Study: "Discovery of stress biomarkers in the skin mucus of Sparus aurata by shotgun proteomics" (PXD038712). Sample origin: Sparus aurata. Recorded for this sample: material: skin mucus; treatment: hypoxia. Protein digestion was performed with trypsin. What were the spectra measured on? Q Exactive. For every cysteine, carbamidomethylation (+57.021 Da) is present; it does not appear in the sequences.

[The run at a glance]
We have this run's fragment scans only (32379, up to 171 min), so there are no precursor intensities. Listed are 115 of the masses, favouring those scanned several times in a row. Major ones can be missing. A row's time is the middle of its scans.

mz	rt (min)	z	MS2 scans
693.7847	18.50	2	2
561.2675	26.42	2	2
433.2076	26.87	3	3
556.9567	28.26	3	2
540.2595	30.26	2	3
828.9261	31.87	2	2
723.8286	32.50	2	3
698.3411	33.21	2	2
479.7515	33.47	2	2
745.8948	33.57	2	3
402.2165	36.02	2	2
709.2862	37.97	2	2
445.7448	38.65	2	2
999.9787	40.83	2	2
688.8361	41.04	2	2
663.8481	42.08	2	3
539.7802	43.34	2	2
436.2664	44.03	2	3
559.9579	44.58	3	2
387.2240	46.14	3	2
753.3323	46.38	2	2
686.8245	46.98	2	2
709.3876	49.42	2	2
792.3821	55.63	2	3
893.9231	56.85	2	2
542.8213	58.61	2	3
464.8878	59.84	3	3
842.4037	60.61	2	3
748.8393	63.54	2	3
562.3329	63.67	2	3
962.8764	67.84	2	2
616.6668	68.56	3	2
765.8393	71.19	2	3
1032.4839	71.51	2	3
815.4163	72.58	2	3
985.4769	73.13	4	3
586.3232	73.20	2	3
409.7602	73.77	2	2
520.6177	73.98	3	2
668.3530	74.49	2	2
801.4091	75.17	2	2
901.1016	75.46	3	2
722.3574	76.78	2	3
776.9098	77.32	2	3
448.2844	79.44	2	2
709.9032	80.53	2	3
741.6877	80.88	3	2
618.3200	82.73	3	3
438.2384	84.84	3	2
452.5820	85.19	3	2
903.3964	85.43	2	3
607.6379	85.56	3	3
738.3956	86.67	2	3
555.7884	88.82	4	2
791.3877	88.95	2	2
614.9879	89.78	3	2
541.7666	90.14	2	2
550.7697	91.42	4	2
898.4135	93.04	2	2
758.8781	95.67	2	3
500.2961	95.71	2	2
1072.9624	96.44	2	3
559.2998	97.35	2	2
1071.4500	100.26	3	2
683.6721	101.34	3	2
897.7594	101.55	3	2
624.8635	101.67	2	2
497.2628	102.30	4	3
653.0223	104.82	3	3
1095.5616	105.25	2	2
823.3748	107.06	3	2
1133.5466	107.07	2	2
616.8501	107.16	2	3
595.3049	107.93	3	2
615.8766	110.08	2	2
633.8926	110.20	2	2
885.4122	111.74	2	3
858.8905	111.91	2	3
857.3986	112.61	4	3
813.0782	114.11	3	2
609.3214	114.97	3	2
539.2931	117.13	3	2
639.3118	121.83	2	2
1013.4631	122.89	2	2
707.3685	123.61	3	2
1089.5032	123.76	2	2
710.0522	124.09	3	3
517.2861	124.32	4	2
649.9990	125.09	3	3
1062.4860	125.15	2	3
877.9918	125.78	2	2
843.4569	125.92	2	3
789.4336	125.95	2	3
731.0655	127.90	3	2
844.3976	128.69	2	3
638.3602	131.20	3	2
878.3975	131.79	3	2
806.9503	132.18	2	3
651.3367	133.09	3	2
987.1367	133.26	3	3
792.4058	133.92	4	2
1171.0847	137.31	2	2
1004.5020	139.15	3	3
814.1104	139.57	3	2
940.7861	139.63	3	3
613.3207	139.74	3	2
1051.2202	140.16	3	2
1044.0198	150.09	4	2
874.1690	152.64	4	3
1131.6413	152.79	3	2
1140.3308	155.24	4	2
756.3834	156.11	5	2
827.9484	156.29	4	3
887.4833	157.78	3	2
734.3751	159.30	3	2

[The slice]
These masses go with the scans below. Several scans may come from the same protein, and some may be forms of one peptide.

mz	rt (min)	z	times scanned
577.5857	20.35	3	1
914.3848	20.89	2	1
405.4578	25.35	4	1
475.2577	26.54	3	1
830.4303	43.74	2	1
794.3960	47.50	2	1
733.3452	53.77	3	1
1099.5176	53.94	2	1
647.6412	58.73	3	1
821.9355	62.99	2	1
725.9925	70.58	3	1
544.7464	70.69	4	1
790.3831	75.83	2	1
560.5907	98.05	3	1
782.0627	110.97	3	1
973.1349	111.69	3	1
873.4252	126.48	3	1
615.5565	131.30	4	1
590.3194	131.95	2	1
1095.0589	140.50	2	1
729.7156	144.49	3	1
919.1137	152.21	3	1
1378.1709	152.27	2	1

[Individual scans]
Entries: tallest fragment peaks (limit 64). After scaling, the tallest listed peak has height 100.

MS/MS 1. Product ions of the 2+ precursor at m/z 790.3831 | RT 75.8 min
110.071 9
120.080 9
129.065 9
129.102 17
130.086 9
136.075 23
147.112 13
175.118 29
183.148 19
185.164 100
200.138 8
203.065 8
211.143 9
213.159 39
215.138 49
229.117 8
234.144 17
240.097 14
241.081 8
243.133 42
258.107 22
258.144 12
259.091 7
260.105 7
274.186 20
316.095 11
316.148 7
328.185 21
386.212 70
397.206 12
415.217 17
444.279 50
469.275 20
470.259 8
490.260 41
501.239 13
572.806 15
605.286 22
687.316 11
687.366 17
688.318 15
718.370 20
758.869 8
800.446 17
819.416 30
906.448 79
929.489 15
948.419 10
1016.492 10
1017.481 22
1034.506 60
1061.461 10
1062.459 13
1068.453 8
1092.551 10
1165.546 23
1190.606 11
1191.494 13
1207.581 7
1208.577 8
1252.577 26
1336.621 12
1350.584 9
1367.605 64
Candidate: VIDSMQSTLDSEVR
P(correct): 0.99
Source protein: Myosin heavy chain, fast skeletal muscle-like (LOC115575697, A0A671WZI1)
Assignments: y1 at 175.118 | a2 at 185.164 | internal DS at 203.065 | b2 at 213.159 | internal TL at 215.138 | internal ID at 229.117 | internal MQ at 260.105 | y2 at 274.186 | internal IDS at 316.148 | b3 at 328.185 | b4-H2O at 397.206 | b4 at 415.217 | y4 at 490.260 | y5 at 605.286 | y6 at 718.370 | y7 at 819.416 | y8 at 906.448 | y9-H2O at 1016.492 | y9-NH3 at 1017.481 | y9 at 1034.506 | y10 at 1165.546 | y11 at 1252.577 | y12-NH3 at 1350.584 | y12 at 1367.605

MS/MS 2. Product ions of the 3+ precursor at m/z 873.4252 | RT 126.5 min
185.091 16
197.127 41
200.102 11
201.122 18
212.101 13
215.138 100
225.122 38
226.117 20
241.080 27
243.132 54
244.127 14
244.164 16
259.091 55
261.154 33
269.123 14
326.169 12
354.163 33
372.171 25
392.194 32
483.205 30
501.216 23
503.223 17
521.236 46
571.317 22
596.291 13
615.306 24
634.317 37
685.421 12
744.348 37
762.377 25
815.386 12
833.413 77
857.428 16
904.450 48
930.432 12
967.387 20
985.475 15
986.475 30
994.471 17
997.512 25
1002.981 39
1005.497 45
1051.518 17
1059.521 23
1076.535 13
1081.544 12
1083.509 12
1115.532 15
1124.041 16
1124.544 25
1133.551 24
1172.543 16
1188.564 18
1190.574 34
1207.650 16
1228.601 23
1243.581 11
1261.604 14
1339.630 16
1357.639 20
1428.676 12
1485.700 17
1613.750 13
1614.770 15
Candidate: ELEEISERLEEAGGATAAQIEMNK
P(correct): 0.99
Source protein: a variant or close relative of Myosin heavy chain, fast skeletal muscle-like (LOC115575697, A0A671WZI1)
Assignments: internal AQ at 200.102 | internal IS at 201.122 | a2 at 215.138 | b2-H2O at 225.122 | internal EE-H2O at 241.080 | b2 at 243.132 | y2-NH3 at 244.127 | internal EE at 259.091 | y2 at 261.154 | b3-H2O at 354.163 | b3 at 372.171 | y3 at 392.194 | b4-H2O at 483.205 | b4 at 501.216 | y4-H2O at 503.223 | y4 at 521.236 | b5-H2O at 596.291 | y5 at 634.317 | y6 at 762.377 | y7 at 833.413 | y8 at 904.450 | b8 at 986.475 | y19-NH3++ at 994.471 | y19++ at 1002.981 | y9 at 1005.497 | y20++ at 1059.521 | y10 at 1076.535 | b9-H2O at 1081.544 | y21++ at 1124.041 | y21++ M+1 at 1124.544 | y11 at 1133.551 | y22++ at 1188.564 | y12 at 1190.574 | b10 at 1228.601 | y13 at 1261.604 | b11-H2O at 1339.630 | b11 at 1357.639 | b12 at 1428.676 | b13 at 1485.700 | b15 at 1613.750 | y16-H2O at 1614.770

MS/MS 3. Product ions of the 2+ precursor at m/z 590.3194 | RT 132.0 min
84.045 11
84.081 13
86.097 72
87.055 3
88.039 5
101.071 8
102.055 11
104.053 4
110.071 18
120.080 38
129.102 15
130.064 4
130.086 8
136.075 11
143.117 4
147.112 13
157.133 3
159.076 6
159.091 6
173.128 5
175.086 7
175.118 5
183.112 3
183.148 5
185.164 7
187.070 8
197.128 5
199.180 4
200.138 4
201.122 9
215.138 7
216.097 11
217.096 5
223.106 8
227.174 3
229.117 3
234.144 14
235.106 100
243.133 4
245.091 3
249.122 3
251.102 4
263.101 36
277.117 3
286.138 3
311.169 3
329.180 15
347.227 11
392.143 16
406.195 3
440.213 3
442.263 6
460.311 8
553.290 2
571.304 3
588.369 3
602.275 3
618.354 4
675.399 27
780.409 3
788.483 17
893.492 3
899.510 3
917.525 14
Candidate: DFEISQLLSK
P(correct): 0.99
Source protein: a variant or close relative of Myosin heavy chain, fast skeletal muscle-like (LOC115575697, A0A671WZI1)
Assignments: immonium E-H2O at 84.045 | immonium K-NH3 at 84.081 | immonium L/I at 86.097 | a1 at 88.039 | immonium Q at 101.071 | immonium E at 102.055 | immonium F at 120.080 | y1-H2O at 129.102 | y1-NH3 at 130.086 | y1 at 147.112 | internal IS-CO at 173.128 | internal IS-H2O at 183.112 | internal LL-CO at 199.180 | internal IS at 201.122 | internal EI-CO at 215.138 | internal SQ at 216.097 | internal LL at 227.174 | y2 at 234.144 | a2 at 235.106 | internal EI at 243.133 | b2-H2O at 245.091 | internal FE-CO at 249.122 | b2 at 263.101 | internal FE at 277.117 | internal ISQ-H2O at 311.169 | internal ISQ at 329.180 | y3 at 347.227 | b3 at 392.143 | internal ISQL at 442.263 | y4 at 460.311 | y5 at 588.369 | y6 at 675.399 | y7 at 788.483 | y8-H2O at 899.510 | y8 at 917.525

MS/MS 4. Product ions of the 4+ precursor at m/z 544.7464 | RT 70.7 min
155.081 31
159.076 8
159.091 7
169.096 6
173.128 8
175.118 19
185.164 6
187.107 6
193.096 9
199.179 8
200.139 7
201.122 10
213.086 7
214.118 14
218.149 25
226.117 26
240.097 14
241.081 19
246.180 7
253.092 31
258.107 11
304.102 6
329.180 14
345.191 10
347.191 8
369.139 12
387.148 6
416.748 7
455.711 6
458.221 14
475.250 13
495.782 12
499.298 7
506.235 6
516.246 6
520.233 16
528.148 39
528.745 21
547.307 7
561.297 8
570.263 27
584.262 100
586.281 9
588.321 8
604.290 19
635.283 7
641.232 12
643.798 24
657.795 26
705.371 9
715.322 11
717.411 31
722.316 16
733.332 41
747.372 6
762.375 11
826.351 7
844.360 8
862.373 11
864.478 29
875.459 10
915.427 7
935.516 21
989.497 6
Candidate: HDCDLLREQFEEEQEAK
P(correct): 0.70
Also possible: HDCDLIREQFEEEQEAK, 0.30
The I/L forms fit the peaks equally well.
Source protein: Myosin heavy chain, fast skeletal muscle-like (LOC115575697, A0A671WZI1)
Assignments (best match): y2-H2O at 200.139 | y2-NH3 at 201.122 | y2 at 218.149 | internal EQ-H2O at 240.097 | b2 at 253.092 | internal EQ at 258.107 | y3-H2O at 329.180 | y3 at 347.191 | internal EEQ-H2O at 369.139 | internal EEQ at 387.148 | b7++ at 455.711 | y4-NH3 at 458.221 | y4 at 475.250 | b8++ at 520.233 | b4 at 528.148 | b9++ at 584.262 | y5-H2O at 586.281 | y5 at 604.290 | b5 at 641.232 | b10++ at 657.795 | y6-H2O at 715.322 | b11++ at 722.316 | y6 at 733.332 | y7-H2O at 844.360 | y7 at 862.373
Further peaks fit a co-eluting peptide: GPAFGLTAEVK (2+, m/z 545.30): b2 at 155.081 | b3 at 226.117 | y2 at 246.180 | y5 at 547.307 | y7 at 717.411 | y8 at 864.478 | y9 at 935.516

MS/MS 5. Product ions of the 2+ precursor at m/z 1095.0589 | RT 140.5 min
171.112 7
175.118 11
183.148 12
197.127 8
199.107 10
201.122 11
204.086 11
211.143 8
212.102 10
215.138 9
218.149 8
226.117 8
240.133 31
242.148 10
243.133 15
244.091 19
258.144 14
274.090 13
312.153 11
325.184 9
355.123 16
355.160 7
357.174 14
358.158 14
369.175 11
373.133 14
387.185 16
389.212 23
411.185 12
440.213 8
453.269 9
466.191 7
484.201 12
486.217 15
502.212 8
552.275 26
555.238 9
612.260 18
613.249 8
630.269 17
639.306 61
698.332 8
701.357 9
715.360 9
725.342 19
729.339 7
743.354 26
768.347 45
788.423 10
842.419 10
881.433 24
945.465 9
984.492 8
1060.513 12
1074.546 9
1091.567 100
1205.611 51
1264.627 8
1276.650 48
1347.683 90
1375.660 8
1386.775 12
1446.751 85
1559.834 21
Candidate: GSLEDQIVAANPLLESYGNAK
P(correct): 0.99
Source protein: Myosin heavy chain, fast skeletal muscle-like (LOC115575697, A0A671WZI1)
Assignments: internal VA at 171.112 | internal PL-CO at 183.148 | y2-NH3 at 201.122 | internal PL at 211.143 | internal NP at 212.102 | internal LE-CO at 215.138 | y2 at 218.149 | b3-H2O at 240.133 | internal QI at 242.148 | internal LE at 243.133 | internal DQ at 244.091 | b3 at 258.144 | internal NPL at 325.184 | internal EDQ-H2O at 355.123 | internal DQI at 357.174 | internal LED at 358.158 | b4-H2O at 369.175 | internal EDQ at 373.133 | b4 at 387.185 | y4 at 389.212 | internal PLLE at 453.269 | b5-H2O at 484.201 | internal LEDQ at 486.217 | b5 at 502.212 | y5 at 552.275 | b6-H2O at 612.260 | b6-NH3 at 613.249 | b6 at 630.269 | y6 at 639.306 | y14-NH3++ at 715.360 | b7-H2O at 725.342 | b7 at 743.354 | y7 at 768.347 | b8 at 842.419 | y8 at 881.433 | b10 at 984.492 | y10-NH3 at 1074.546 | y10 at 1091.567 | y11 at 1205.611 | y12 at 1276.650 | y13 at 1347.683 | y14 at 1446.751 | y15 at 1559.834

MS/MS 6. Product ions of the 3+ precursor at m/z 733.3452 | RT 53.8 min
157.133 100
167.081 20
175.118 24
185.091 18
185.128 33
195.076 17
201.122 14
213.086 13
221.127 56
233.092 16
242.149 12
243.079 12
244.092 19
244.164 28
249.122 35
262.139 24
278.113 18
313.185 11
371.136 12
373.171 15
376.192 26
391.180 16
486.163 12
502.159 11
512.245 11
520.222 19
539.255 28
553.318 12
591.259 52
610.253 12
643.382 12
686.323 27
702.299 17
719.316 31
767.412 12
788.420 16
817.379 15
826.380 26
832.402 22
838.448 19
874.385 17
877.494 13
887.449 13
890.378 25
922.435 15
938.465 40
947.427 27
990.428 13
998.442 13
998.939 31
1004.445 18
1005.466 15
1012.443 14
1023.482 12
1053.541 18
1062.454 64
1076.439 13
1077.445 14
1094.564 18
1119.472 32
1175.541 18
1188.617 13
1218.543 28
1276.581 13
Candidate: ALQESHQQTLDDLQAEEDK
P(correct): 0.99
Source protein: Myosin heavy chain, fast skeletal muscle-like (LOC115575697, A0A671WZI1)
Assignments: a2 at 157.133 | b2 at 185.128 | internal LQ at 242.149 | y2 at 262.139 | b3 at 313.185 | y3-H2O at 373.171 | y3 at 391.180 | b9++ at 512.245 | y4 at 520.222 | y5 at 591.259 | y6 at 719.316 | y14-H2O++ at 826.380 | y7 at 832.402 | b8 at 922.435 | y8 at 947.427 | y17-H2O++ at 998.442 | y17-NH3++ at 998.939 | b9-H2O at 1005.466 | b9 at 1023.482 | y9 at 1062.454 | y10 at 1175.541 | y11 at 1276.581

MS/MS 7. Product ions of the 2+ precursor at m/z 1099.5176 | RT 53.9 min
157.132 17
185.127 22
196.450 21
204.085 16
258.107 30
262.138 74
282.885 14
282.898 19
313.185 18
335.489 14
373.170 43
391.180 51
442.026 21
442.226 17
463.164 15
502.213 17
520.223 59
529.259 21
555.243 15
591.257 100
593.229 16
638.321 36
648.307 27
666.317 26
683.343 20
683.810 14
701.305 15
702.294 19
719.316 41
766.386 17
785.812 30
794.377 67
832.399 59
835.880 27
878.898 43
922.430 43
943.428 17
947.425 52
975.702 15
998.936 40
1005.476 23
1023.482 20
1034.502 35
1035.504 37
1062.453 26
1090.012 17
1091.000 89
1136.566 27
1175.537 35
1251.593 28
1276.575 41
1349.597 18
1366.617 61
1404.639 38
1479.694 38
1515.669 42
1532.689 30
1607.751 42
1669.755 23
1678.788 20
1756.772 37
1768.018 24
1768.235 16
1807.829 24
Same neutral mass as scan 6, in a different charge state and at about the same time. Shared peaks include that scan's y4, y5, y6, y7, y8, y9, y10 and y11.
Candidate: ALQESHQQTLDDLQAEEDK
P(correct): 0.99
Source protein: Myosin heavy chain, fast skeletal muscle-like (LOC115575697, A0A671WZI1)
Assignments: a2 at 157.132 | b2 at 185.127 | internal QE at 258.107 | y2 at 262.138 | b3 at 313.185 | y3-H2O at 373.170 | y3 at 391.180 | b4 at 442.226 | y4-H2O at 502.213 | y4 at 520.223 | b5 at 529.259 | y5 at 591.257 | a6 at 638.321 | b6-H2O at 648.307 | b6 at 666.317 | b12++ at 683.810 | y6-H2O at 701.305 | y6-NH3 at 702.294 | y6 at 719.316 | b7 at 794.377 | y7 at 832.399 | y15++ at 878.898 | b8 at 922.430 | y16++ at 943.428 | y8 at 947.425 | y17-NH3++ at 998.936 | b9-H2O at 1005.476 | b9 at 1023.482 | y9 at 1062.453 | prec-NH3++ at 1091.000 | b10 at 1136.566 | y10 at 1175.537 | b11 at 1251.593 | y11 at 1276.575 | b12-NH3 at 1349.597 | b12 at 1366.617 | y12 at 1404.639 | b13 at 1479.694 | y13-NH3 at 1515.669 | y13 at 1532.689 | b14 at 1607.751 | y14 at 1669.755 | b15 at 1678.788 | y15 at 1756.772 | b16 at 1807.829

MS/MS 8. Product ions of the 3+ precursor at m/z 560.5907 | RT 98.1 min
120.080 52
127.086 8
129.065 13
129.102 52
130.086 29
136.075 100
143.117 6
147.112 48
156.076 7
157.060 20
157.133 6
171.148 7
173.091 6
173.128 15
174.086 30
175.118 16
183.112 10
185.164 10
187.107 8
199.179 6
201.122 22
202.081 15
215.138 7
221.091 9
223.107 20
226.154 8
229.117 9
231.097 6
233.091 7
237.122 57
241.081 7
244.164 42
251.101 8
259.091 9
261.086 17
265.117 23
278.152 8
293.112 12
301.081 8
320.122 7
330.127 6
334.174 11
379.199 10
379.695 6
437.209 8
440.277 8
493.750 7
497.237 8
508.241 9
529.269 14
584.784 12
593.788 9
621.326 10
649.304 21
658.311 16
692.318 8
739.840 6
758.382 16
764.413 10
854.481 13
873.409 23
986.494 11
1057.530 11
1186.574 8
Candidate: NSYEEALDHLETMK
P(correct): 0.99
Source protein: Myosin heavy chain, fast skeletal muscle-like (LOC115575697, A0A671WZI1)
Assignments: y1-H2O at 129.102 | y1-NH3 at 130.086 | immonium Y at 136.075 | y1 at 147.112 | a2 at 174.086 | internal LD-CO at 201.122 | b2 at 202.081 | internal SY-CO at 223.107 | internal LD at 229.117 | internal ET at 231.097 | internal SY-H2O at 233.091 | internal EE-H2O at 241.081 | internal SY at 251.101 | internal EE at 259.091 | internal YE-CO at 265.117 | y2 at 278.152 | internal YE at 293.112 | internal EEA at 330.127 | y3 at 379.199 | y6++ at 379.695 | y7++ at 437.209 | y8++ at 493.750 | y4 at 508.241 | y9++ at 529.269 | y10-H2O++ at 584.784 | y10++ at 593.788 | y5 at 621.326 | y11-H2O++ at 649.304 | y11++ at 658.311 | y12++ at 739.840 | y6 at 758.382 | y7 at 873.409 | y8 at 986.494 | y9 at 1057.530 | y10 at 1186.574

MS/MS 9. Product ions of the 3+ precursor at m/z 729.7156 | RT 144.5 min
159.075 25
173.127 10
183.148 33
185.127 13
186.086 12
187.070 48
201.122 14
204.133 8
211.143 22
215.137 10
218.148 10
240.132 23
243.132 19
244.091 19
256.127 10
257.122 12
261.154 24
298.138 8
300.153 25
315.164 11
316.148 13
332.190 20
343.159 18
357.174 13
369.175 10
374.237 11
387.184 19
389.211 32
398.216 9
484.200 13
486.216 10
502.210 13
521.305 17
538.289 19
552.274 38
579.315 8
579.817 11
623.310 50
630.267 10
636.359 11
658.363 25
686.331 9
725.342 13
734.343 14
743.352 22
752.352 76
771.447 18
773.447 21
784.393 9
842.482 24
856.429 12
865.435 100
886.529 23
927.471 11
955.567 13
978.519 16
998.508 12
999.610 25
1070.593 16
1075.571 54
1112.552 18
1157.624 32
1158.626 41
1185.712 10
Candidate: GSLEDQIIAANPLLEAYGNAK
P(correct): 0.99
Source protein: a variant or close relative of Myosin heavy chain, fast skeletal muscle-like (LOC115575697, A0A671WZI1)
Assignments: internal PL-CO at 183.148 | internal IA at 185.127 | internal AN at 186.086 | y2-NH3 at 201.122 | internal PL at 211.143 | internal LE-CO at 215.137 | y2 at 218.148 | b3-H2O at 240.132 | internal LE at 243.132 | internal DQ at 244.091 | internal AAN at 257.122 | y3-NH3 at 315.164 | y3 at 332.190 | internal DQI at 357.174 | b4-H2O at 369.175 | b4 at 387.184 | y4 at 389.211 | b5-H2O at 484.200 | internal LEDQ at 486.216 | b5 at 502.210 | y10++ at 538.289 | y5 at 552.274 | y6 at 623.310 | b6 at 630.267 | b7-H2O at 725.342 | y7-H2O at 734.343 | b7 at 743.352 | y7 at 752.352 | b8 at 856.429 | y8 at 865.435 | b9 at 927.471 | y9 at 978.519 | b10 at 998.508 | y10 at 1075.571 | b11 at 1112.552

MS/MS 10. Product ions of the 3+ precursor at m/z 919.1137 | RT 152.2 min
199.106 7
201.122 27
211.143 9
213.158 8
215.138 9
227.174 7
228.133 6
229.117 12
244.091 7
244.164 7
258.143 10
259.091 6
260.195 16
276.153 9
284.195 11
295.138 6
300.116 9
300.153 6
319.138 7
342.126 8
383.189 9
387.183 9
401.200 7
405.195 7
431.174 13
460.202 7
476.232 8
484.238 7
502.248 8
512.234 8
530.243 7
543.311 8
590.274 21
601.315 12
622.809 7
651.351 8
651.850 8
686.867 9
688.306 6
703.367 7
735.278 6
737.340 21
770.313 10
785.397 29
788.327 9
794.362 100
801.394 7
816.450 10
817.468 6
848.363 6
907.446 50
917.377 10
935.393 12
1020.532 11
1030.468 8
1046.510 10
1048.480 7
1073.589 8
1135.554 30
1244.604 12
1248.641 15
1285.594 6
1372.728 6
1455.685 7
Candidate: SIDDVEEFIATDTAIDILGFNAEEK
P(correct): 0.99
Source protein: Myosin heavy chain, fast skeletal muscle-like (LOC115575697, A0A671WZI1)
Assignments: b2 at 201.122 | internal IL at 227.174 | internal ID at 229.117 | y2-H2O at 258.143 | internal EE at 259.091 | y2 at 276.153 | internal ILG at 284.195 | internal AID at 300.153 | internal GFN at 319.138 | y3-H2O at 387.183 | internal IATD at 401.200 | y3 at 405.195 | b4 at 431.174 | y4 at 476.232 | a5 at 502.248 | b5-H2O at 512.234 | b5 at 530.243 | y5 at 590.274 | y6 at 737.340 | b7-H2O at 770.313 | b7 at 788.327 | y7 at 794.362 | y8 at 907.446 | b8-H2O at 917.377 | b8 at 935.393 | y9 at 1020.532 | b9-H2O at 1030.468 | b9 at 1048.480 | y10 at 1135.554 | y11 at 1248.641
Further peaks fit a co-eluting peptide: LMAHHLISILGDALVTKPLGDTMPTNFPSPEDLK (4+, m/z 918.74): y2 at 260.195 | y5 at 601.315 | b6 at 703.367 | y7 at 785.397 | b7 at 816.450 | y9 at 1046.510 | y11 at 1244.604 | b13 at 1372.728

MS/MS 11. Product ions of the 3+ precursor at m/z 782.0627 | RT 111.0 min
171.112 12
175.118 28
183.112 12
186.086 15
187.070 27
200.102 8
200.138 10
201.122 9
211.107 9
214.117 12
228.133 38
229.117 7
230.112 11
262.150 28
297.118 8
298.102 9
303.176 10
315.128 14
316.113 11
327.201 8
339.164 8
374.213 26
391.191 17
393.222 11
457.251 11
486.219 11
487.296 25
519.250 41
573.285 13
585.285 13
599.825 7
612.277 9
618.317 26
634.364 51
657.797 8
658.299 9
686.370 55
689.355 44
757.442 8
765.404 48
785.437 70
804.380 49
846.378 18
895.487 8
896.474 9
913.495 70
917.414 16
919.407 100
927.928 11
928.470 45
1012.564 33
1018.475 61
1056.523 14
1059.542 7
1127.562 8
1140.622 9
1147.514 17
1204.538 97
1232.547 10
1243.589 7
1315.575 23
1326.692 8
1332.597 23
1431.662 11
Candidate: KLESDLVQVQGEVDDAVQESR
P(correct): 0.99
Source protein: a variant or close relative of Myosin heavy chain, fast skeletal muscle-like (LOC115575697, A0A671WZI1)
Assignments: y1 at 175.118 | internal QG at 186.086 | internal GE at 187.070 | internal DL-CO at 201.122 | internal DL at 229.117 | y2 at 262.150 | internal QGE-H2O at 297.118 | internal QGE at 315.128 | internal VQV at 327.201 | y3 at 391.191 | b7++ at 393.222 | b8++ at 457.251 | y4 at 519.250 | b5 at 573.285 | y5 at 618.317 | y12-H2O++ at 657.797 | y12-H2O++ M+1 at 658.299 | b6 at 686.370 | y6 at 689.355 | a7 at 757.442 | b7 at 785.437 | y7 at 804.380 | b8-H2O at 895.487 | b8-NH3 at 896.474 | b8 at 913.495 | y8 at 919.407 | b9 at 1012.564 | y9 at 1018.475 | b10 at 1140.622 | y10 at 1147.514 | y11 at 1204.538 | y12-NH3 at 1315.575 | b12 at 1326.692 | y12 at 1332.597 | y13 at 1431.662
Further peaks fit a co-eluting peptide: AVGEEVTQGQTDAQYMFLAQR (3+, m/z 781.38): b2 at 171.112 | b3 at 228.133 | y2 at 303.176 | y3 at 374.213 | b5 at 486.219 | y4 at 487.296 | b6 at 585.285 | y5 at 634.364 | y6 at 765.404 | y7 at 928.470 | y8 at 1056.523 | y9 at 1127.562

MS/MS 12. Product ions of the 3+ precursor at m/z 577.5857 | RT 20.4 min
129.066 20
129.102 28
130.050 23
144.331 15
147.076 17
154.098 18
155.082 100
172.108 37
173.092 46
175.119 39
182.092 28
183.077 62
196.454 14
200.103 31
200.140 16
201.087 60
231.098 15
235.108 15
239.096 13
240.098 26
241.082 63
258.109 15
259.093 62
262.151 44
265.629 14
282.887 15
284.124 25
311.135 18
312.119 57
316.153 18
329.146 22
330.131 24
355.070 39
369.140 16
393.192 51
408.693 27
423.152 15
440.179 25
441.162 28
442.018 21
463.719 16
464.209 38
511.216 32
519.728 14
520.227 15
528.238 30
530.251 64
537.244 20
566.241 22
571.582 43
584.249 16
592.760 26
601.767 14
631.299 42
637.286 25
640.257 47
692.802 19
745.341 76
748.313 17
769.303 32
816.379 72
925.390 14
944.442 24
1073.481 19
Candidate: QAEEAEEQANTHMSR
P(correct): 0.99
Source protein: a variant or close relative of Myosin heavy chain, fast skeletal muscle-like (LOC115575697, A0A671WZI1)
Assignments: a2 at 172.108 | internal AE-CO at 173.092 | y1 at 175.119 | b2-H2O at 182.092 | b2-NH3 at 183.077 | b2 at 200.103 | internal AE at 201.087 | internal EE-CO at 231.098 | internal EQ-H2O at 240.098 | internal EE-H2O at 241.082 | internal EQ at 258.109 | internal EE at 259.093 | y2 at 262.151 | y4++ at 265.629 | b3-H2O at 311.135 | b3-NH3 at 312.119 | y5++ at 316.153 | b3 at 329.146 | internal AEE at 330.131 | y3 at 393.192 | y7++ at 408.693 | b4-H2O at 440.179 | b4-NH3 at 441.162 | y8-H2O++ at 463.719 | y8-NH3++ at 464.209 | b5-H2O at 511.216 | y9-H2O++ at 528.238 | y4 at 530.251 | y9++ at 537.244 | prec-H2O+++ at 571.582 | y10-H2O++ at 592.760 | y10++ at 601.767 | y5 at 631.299 | y11++ at 637.286 | b6-H2O at 640.257 | y12-H2O++ at 692.802 | y6 at 745.341 | b7-H2O at 769.303 | y7 at 816.379 | y8 at 944.442 | y9 at 1073.481

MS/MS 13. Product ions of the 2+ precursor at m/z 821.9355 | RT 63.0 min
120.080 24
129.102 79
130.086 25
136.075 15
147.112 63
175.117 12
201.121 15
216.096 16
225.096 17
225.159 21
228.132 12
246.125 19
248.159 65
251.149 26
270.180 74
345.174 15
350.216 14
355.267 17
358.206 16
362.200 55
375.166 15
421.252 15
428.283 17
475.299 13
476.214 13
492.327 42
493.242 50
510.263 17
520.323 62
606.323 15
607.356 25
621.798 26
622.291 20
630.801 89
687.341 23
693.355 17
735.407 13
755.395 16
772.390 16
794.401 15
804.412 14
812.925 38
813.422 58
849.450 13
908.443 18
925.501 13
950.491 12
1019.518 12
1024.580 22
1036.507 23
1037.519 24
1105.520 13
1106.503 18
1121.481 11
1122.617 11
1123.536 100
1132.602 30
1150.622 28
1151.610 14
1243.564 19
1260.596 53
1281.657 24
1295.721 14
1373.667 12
Candidate: VGLLHSQNTSLMNTK
P(correct): 0.99
Source protein: Myosin heavy chain, fast skeletal muscle-like (LOC115575697, A0A671WZI1)
Assignments: a2 at 129.102 | y1-NH3 at 130.086 | y1 at 147.112 | internal SL at 201.121 | internal SQ at 216.096 | internal HS at 225.096 | y2 at 248.159 | internal LH at 251.149 | b3 at 270.180 | y3-NH3 at 345.174 | y3 at 362.200 | internal GLLH at 421.252 | y4-NH3 at 476.214 | a5 at 492.327 | y4 at 493.242 | b10-H2O++ at 510.263 | b5 at 520.323 | y5 at 606.323 | b6 at 607.356 | y11-H2O++ at 621.798 | y11-NH3++ at 622.291 | y11++ at 630.801 | y12++ at 687.341 | y6 at 693.355 | b7 at 735.407 | y14++ at 772.390 | y7 at 794.401 | prec-H2O++ at 812.925 | prec-NH3++ at 813.422 | b8 at 849.450 | y8 at 908.443 | b9 at 950.491 | b10-H2O at 1019.518 | y9 at 1036.507 | b10 at 1037.519 | y10-H2O at 1105.520 | y10-NH3 at 1106.503 | a11 at 1122.617 | y10 at 1123.536 | b11-H2O at 1132.602 | b11 at 1150.622 | y11-NH3 at 1243.564 | y11 at 1260.596 | b12 at 1281.657 | y12 at 1373.667

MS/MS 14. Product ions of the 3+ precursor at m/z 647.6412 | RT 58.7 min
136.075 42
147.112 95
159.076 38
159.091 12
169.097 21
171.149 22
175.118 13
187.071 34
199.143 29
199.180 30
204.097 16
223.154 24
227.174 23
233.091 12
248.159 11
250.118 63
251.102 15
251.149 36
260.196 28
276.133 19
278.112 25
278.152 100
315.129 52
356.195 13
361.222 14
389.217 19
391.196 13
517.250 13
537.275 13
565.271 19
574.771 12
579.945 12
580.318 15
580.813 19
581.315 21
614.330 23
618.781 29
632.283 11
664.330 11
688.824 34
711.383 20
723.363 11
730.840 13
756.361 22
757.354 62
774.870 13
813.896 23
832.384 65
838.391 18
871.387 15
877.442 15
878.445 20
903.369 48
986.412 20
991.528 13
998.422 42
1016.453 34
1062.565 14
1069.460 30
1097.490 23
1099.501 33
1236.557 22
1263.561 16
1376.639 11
Candidate: DAQLHLDDAVRGQEDMK
P(correct): 0.99
Source protein: Myosin heavy chain, fast skeletal muscle-like (LOC115575697, A0A671WZI1)
Assignments: y1 at 147.112 | a2 at 159.076 | b2 at 187.071 | y2 at 278.152 | b3 at 315.129 | a5 at 537.275 | b5 at 565.271 | y10++ at 574.771 | y11++ at 632.283 | y12++ at 688.824 | y13++ at 757.354 | b14++ at 774.870 | y14++ at 813.896 | b15++ at 832.384 | y11 at 1263.561 | y12 at 1376.639

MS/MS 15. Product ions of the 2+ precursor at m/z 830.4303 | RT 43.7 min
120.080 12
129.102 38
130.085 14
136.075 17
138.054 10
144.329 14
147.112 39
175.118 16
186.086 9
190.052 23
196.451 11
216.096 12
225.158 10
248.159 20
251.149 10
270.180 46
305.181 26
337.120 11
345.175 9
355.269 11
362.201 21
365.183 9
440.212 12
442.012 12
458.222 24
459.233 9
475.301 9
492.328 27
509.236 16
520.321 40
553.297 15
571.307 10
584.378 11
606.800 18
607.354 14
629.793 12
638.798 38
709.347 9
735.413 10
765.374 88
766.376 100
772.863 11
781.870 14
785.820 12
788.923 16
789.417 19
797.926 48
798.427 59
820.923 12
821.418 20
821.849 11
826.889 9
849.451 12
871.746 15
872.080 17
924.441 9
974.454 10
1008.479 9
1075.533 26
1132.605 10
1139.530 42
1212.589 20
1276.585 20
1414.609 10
Candidate: VGLLHSQNTSLM(ox)NTK with an M+1 precursor
P(correct): 0.99
Source protein: Myosin heavy chain, fast skeletal muscle-like (LOC115575697, A0A671WZI1)
Assignments: a2 at 129.102 | y1-NH3 at 130.085 | y1 at 147.112 | y2 at 248.159 | b3 at 270.180 | y3-NH3 at 345.175 | y3 at 362.201 | a5 at 492.328 | y4 at 509.236 | b5 at 520.321 | y11-CH4SO++ at 606.800 | b6 at 607.354 | y11-H2O++ at 629.793 | y11++ at 638.798 | y6 at 709.347 | b7 at 735.413 | prec-CH4SO++ at 797.926 | prec-CH4SO++ M+1 at 798.427 | prec-H2O++ at 820.923 | prec-NH3++ at 821.418 | b8 at 849.451 | y8 at 924.441 | y10-CH4SO at 1075.533 | b11-H2O at 1132.605 | y10 at 1139.530 | y11-CH4SO at 1212.589 | y11 at 1276.585

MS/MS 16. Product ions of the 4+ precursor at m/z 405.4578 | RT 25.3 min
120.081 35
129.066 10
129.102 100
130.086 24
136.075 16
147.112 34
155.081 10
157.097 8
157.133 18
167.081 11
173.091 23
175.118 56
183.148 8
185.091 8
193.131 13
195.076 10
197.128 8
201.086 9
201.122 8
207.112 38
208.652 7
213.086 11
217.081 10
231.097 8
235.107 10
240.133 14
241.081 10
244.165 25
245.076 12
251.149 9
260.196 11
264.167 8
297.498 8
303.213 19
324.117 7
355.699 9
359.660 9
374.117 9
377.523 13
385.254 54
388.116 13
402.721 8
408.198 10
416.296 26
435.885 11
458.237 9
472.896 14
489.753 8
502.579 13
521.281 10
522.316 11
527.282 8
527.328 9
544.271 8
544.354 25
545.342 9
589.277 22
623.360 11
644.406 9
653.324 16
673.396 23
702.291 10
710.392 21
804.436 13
Candidate: LAEKDEEMEQIKR
P(correct): 0.50
Also possible: IAEKDEEMEQIKR, 0.50
The I/L forms fit the peaks equally well.
Source protein: Myosin heavy chain, fast skeletal muscle-like (LOC115575697, A0A671WZI1)
Assignments (best match): a2 at 157.133 | y1 at 175.118 | y3++ at 208.652 | y4-NH3++ at 264.167 | y2 at 303.213 | internal DEE at 374.117 | y6++ at 402.721 | y3 at 416.296 | y10+++ at 435.885 | y7-H2O++ at 458.237 | y12+++ at 502.579 | y4-NH3 at 527.328 | y4 at 544.354 | y9++ at 589.277 | y10++ at 653.324 | y5 at 673.396 | y6 at 804.436
Further peaks fit a co-eluting peptide: EEM(ox)PSTHPIR (3+, m/z 404.86): y3 at 385.254 | y4 at 522.316 | y5 at 623.360 | y6 at 710.392

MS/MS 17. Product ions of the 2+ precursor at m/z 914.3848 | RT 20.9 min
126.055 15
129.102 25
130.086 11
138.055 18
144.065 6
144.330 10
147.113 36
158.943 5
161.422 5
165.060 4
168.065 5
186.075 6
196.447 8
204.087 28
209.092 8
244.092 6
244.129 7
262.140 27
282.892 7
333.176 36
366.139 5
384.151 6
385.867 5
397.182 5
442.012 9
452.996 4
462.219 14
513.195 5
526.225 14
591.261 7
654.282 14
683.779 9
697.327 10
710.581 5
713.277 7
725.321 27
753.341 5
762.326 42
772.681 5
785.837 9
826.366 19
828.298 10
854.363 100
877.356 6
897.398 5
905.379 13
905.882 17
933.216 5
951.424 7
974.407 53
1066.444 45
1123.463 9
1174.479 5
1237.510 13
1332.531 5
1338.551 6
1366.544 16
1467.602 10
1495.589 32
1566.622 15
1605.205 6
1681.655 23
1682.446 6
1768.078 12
Candidate: (pyro)-QREEQAEPDGNEEADK
P(correct): 0.99
Source protein: a variant or close relative of Myosin heavy chain, fast skeletal muscle-like (LOC115575697, A0A671WZI1)
Assignments: y1-H2O at 129.102 | y1-NH3 at 130.086 | y1 at 147.113 | internal NE at 244.092 | y2-H2O at 244.129 | y2 at 262.140 | y3 at 333.176 | internal PDGN at 384.151 | b3 at 397.182 | y4 at 462.219 | internal PDGNE at 513.195 | b4 at 526.225 | y5 at 591.261 | b5 at 654.282 | b12++ at 683.779 | a6 at 697.327 | b6 at 725.321 | y7 at 762.326 | a7 at 826.366 | b7 at 854.363 | y8 at 877.356 | prec-H2O++ at 905.379 | prec-H2O++ M+1 at 905.882 | b8 at 951.424 | y9 at 974.407 | b9 at 1066.444 | b10 at 1123.463 | y11 at 1174.479 | b11 at 1237.510 | a12 at 1338.551 | b12 at 1366.544 | a13 at 1467.602 | b13 at 1495.589 | b14 at 1566.622 | b15 at 1681.655

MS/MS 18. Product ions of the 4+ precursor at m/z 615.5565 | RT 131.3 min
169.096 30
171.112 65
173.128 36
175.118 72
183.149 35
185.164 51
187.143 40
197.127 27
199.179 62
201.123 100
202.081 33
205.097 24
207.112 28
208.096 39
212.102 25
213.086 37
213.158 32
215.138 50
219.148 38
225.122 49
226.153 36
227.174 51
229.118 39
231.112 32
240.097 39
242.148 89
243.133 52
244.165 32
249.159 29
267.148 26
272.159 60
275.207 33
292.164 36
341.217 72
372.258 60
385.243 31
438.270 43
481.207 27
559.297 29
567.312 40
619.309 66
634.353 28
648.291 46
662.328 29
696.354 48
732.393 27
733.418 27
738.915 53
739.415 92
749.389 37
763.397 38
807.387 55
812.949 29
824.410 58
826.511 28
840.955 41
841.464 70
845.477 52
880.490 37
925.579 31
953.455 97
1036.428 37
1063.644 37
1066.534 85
Candidate: LQQFFNHTMFVLEQEEYKK
P(correct): 0.90
Source protein: Myosin heavy chain, fast skeletal muscle-like (LOC115575697, A0A671WZI1)
Assignments: b2-NH3 at 225.122 | b2 at 242.148 | y2 at 275.207 | y3 at 438.270 | y4 at 567.312 | y5 at 696.354 | y6-NH3 at 807.387 | y6 at 824.410 | y7 at 953.455 | y8 at 1066.534

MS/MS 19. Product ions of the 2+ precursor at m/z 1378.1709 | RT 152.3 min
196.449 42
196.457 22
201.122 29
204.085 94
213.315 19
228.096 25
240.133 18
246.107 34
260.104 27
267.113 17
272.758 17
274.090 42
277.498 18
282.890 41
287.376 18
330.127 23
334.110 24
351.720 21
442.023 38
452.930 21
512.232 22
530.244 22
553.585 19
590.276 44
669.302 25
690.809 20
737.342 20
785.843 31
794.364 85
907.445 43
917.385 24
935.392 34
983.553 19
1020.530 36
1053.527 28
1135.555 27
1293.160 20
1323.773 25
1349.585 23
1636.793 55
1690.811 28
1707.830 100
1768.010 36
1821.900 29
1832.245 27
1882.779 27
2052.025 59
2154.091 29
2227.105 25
The same neutral mass as scan 10, at another charge and at about the same time. The peaks in common include scan 10's b5, b8, y5, y6, y7, y8, y9 and y10.
Candidate: SIDDVEEFIATDTAIDILGFNAEEK
P(correct): 0.90
Source protein: Myosin heavy chain, fast skeletal muscle-like (LOC115575697, A0A671WZI1)
Assignments: b2 at 201.122 | internal DDV at 330.127 | b5-H2O at 512.232 | b5 at 530.244 | y5 at 590.276 | y6 at 737.342 | y7 at 794.364 | y8 at 907.445 | b8-H2O at 917.385 | b8 at 935.392 | y9 at 1020.530 | y10 at 1135.555 | y15 at 1636.793 | y16-NH3 at 1690.811 | y16 at 1707.830

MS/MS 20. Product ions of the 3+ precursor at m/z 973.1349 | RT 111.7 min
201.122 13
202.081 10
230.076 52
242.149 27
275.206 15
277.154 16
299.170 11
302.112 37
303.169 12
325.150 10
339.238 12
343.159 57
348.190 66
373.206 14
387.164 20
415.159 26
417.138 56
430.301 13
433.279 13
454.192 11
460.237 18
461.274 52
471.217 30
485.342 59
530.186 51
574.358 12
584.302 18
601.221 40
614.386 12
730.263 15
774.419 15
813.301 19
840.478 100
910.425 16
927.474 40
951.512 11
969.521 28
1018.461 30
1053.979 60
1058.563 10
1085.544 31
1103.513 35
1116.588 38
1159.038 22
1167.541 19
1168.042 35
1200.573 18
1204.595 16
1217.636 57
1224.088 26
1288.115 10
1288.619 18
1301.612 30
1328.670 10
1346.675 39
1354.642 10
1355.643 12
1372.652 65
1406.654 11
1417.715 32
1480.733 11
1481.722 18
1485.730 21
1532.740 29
Candidate: NDLQLQVASEGENLSDAEERCEGLIK
P(correct): 0.90
Source protein: a variant or close relative of Myosin heavy chain, fast skeletal muscle-like (LOC115575697, A0A671WZI1)
Assignments: a2 at 202.081 | b2 at 230.076 | internal QVA at 299.170 | b3-H2O at 325.150 | b3 at 343.159 | y4 at 430.301 | b4-NH3 at 454.192 | b4 at 471.217 | b5 at 584.302 | y16++ at 910.425 | y18++ at 1018.461 | y19++ at 1053.979 | y20++ at 1103.513 | y21-NH3++ at 1159.038 | y21++ at 1167.541 | y21++ M+1 at 1168.042 | y10 at 1204.595 | y22++ at 1224.088 | y23++ at 1288.115 | y23++ M+1 at 1288.619 | y11-H2O at 1301.612 | y12 at 1406.654

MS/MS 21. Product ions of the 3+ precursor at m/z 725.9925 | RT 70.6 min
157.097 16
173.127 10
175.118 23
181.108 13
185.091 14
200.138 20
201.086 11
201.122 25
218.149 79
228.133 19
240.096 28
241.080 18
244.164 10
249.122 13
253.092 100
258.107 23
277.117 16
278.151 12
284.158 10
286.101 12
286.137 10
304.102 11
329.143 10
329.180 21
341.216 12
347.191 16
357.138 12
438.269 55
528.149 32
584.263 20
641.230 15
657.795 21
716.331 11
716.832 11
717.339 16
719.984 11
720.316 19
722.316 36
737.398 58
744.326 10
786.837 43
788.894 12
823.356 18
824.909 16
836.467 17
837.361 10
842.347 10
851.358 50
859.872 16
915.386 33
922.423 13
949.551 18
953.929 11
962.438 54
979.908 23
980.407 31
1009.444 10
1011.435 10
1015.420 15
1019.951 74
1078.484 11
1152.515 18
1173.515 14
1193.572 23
Candidate: HDCDLLREQFEEEQEAK
P(correct): 0.70
Also possible: HDCDLIREQFEEEQEAK, 0.30
The I/L forms fit the peaks equally well.
Source protein: Myosin heavy chain, fast skeletal muscle-like (LOC115575697, A0A671WZI1)
Assignments (best match): y2-H2O at 200.138 | internal EA at 201.086 | y2-NH3 at 201.122 | y2 at 218.149 | internal EQ-H2O at 240.096 | internal FE-CO at 249.122 | b2 at 253.092 | internal EQ at 258.107 | internal FE at 277.117 | internal QEA at 329.143 | y3-H2O at 329.180 | y3 at 347.191 | b4 at 528.149 | b9++ at 584.263 | b5 at 641.230 | b10++ at 657.795 | prec-H2O+++ at 719.984 | prec-NH3+++ at 720.316 | b11++ at 722.316 | b12++ at 786.837 | y13++ at 824.909 | b13-H2O++ at 842.347 | b13++ at 851.358 | b14++ at 915.386 | y15-NH3++ at 953.929 | y15++ at 962.438 | b15++ at 979.908 | b15++ M+1 at 980.407 | y8 at 1009.444 | y16-NH3++ at 1011.435 | b16++ at 1015.420 | y16++ at 1019.951

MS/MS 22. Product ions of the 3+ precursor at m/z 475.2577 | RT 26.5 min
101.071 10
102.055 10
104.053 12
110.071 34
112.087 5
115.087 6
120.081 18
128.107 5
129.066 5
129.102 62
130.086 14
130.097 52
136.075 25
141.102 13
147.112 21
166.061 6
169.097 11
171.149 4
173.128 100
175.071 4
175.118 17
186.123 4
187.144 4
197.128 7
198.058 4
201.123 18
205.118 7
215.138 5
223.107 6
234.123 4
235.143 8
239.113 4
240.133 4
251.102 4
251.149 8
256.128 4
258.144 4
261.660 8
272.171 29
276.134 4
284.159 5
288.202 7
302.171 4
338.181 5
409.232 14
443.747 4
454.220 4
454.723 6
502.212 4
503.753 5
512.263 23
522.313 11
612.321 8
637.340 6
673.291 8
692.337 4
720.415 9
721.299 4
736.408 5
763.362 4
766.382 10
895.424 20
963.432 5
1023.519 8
Candidate: SITVKEEDIHPR
P(correct): 0.95
Source protein: Myosin heavy chain, fast skeletal muscle-like (LOC115575697, A0A671WZI1)
Assignments: immonium E at 102.055 | immonium H at 110.071 | immonium R-NH3 at 112.087 | a2 at 173.128 | y1 at 175.118 | internal IT-CO at 187.144 | internal IT-H2O at 197.128 | b2 at 201.123 | y3++ at 205.118 | internal IT at 215.138 | internal KE-H2O at 240.133 | internal IH at 251.149 | internal KE at 258.144 | y4++ at 261.660 | y2 at 272.171 | b3-H2O at 284.159 | b3 at 302.171 | y3 at 409.232 | internal KEED at 502.212 | y8-NH3++ at 503.753 | y8++ at 512.263 | y4 at 522.313 | y10++ at 612.321 | y5 at 637.340 | y6 at 766.382 | y7 at 895.424 | y8 at 1023.519

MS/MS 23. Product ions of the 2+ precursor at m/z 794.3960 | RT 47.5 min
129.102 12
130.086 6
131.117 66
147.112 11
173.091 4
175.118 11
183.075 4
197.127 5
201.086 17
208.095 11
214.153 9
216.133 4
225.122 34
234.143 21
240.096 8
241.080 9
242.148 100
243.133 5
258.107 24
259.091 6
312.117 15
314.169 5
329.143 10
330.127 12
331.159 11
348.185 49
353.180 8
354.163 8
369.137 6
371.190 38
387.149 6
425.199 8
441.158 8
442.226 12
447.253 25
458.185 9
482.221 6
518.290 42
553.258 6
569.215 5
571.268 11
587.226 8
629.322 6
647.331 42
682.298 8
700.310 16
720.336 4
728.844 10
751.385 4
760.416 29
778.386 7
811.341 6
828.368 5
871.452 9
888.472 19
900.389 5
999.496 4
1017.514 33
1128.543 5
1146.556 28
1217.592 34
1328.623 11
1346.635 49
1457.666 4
Candidate: LQEAEEQIEAVNSK
P(correct): 0.99
Source protein: a variant or close relative of Myosin heavy chain, fast skeletal muscle-like (LOC115575697, A0A671WZI1)
Assignments: y1-H2O at 129.102 | y1-NH3 at 130.086 | y1 at 147.112 | internal EA-CO at 173.091 | internal EA-H2O at 183.075 | internal EA at 201.086 | a2 at 214.153 | y2-H2O at 216.133 | b2-NH3 at 225.122 | y2 at 234.143 | internal QE-H2O at 240.096 | internal EE-H2O at 241.080 | b2 at 242.148 | internal IE at 243.133 | internal QE at 258.107 | internal EE at 259.091 | internal EAE-H2O at 312.117 | internal IEA at 314.169 | internal QEA at 329.143 | internal EAE at 330.127 | y3-NH3 at 331.159 | y3 at 348.185 | b3-H2O at 353.180 | b3-NH3 at 354.163 | internal EEQ-H2O at 369.137 | b3 at 371.190 | internal EEQ at 387.149 | b4-NH3 at 425.199 | b4 at 442.226 | y4 at 447.253 | internal QEAE at 458.185 | y5 at 518.290 | b5-H2O at 553.258 | b5 at 571.268 | y6-H2O at 629.322 | y6 at 647.331 | b6-H2O at 682.298 | b6 at 700.310 | y13-H2O++ at 728.844 | y7 at 760.416 | b7-NH3 at 811.341 | b7 at 828.368 | y8-NH3 at 871.452 | y8 at 888.472 | y9-H2O at 999.496 | y9 at 1017.514 | y10-H2O at 1128.543 | y10 at 1146.556 | y11 at 1217.592 | y12-H2O at 1328.623 | y12 at 1346.635 | y13-NH3 at 1457.666

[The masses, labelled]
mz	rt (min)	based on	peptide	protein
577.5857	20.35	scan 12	QAEEAEEQANTHMSR	a variant or close relative of Myosin heavy chain, fast skeletal muscle-like (A0A671WZI1)
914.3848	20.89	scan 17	(pyro)-QREEQAEPDGNEEADK	a variant or close relative of Myosin heavy chain, fast skeletal muscle-like (A0A671WZI1)
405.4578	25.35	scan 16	LAEKDEEMEQIKR (I or L uncertain)	Myosin heavy chain, fast skeletal muscle-like (A0A671WZI1)
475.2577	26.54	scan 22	SITVKEEDIHPR	Myosin heavy chain, fast skeletal muscle-like (A0A671WZI1)
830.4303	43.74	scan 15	VGLLHSQNTSLM(ox)NTK with an M+1 precursor	Myosin heavy chain, fast skeletal muscle-like (A0A671WZI1)
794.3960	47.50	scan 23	LQEAEEQIEAVNSK	a variant or close relative of Myosin heavy chain, fast skeletal muscle-like (A0A671WZI1)
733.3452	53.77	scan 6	ALQESHQQTLDDLQAEEDK	Myosin heavy chain, fast skeletal muscle-like (A0A671WZI1)
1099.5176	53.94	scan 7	ALQESHQQTLDDLQAEEDK	Myosin heavy chain, fast skeletal muscle-like (A0A671WZI1)
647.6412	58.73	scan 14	DAQLHLDDAVRGQEDMK	Myosin heavy chain, fast skeletal muscle-like (A0A671WZI1)
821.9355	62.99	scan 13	VGLLHSQNTSLMNTK	Myosin heavy chain, fast skeletal muscle-like (A0A671WZI1)
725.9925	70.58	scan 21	HDCDLLREQFEEEQEAK (I or L uncertain)	Myosin heavy chain, fast skeletal muscle-like (A0A671WZI1)
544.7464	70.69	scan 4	HDCDLLREQFEEEQEAK (I or L uncertain)	Myosin heavy chain, fast skeletal muscle-like (A0A671WZI1)
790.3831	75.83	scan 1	VIDSMQSTLDSEVR	Myosin heavy chain, fast skeletal muscle-like (A0A671WZI1)
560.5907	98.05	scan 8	NSYEEALDHLETMK	Myosin heavy chain, fast skeletal muscle-like (A0A671WZI1)
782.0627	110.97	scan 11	KLESDLVQVQGEVDDAVQESR	a variant or close relative of Myosin heavy chain, fast skeletal muscle-like (A0A671WZI1)
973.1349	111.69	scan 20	NDLQLQVASEGENLSDAEERCEGLIK	a variant or close relative of Myosin heavy chain, fast skeletal muscle-like (A0A671WZI1)
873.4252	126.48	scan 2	ELEEISERLEEAGGATAAQIEMNK	a variant or close relative of Myosin heavy chain, fast skeletal muscle-like (A0A671WZI1)
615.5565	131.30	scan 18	LQQFFNHTMFVLEQEEYKK	Myosin heavy chain, fast skeletal muscle-like (A0A671WZI1)
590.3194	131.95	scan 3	DFEISQLLSK	a variant or close relative of Myosin heavy chain, fast skeletal muscle-like (A0A671WZI1)
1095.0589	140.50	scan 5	GSLEDQIVAANPLLESYGNAK	Myosin heavy chain, fast skeletal muscle-like (A0A671WZI1)
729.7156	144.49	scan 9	GSLEDQIIAANPLLEAYGNAK	a variant or close relative of Myosin heavy chain, fast skeletal muscle-like (A0A671WZI1)
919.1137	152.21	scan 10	SIDDVEEFIATDTAIDILGFNAEEK	Myosin heavy chain, fast skeletal muscle-like (A0A671WZI1)
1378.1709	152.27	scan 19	SIDDVEEFIATDTAIDILGFNAEEK	Myosin heavy chain, fast skeletal muscle-like (A0A671WZI1)

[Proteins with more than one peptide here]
- Scans 1, 2, 3, 4, 5, 6, 7, 8, 9, 10, 11, 12, 13, 14, 15, 16, 17, 18, 19, 20, 21, 22 and 23: 19 peptides of Myosin heavy chain, fast skeletal muscle-like (LOC115575697, A0A671WZI1) or of its close relatives.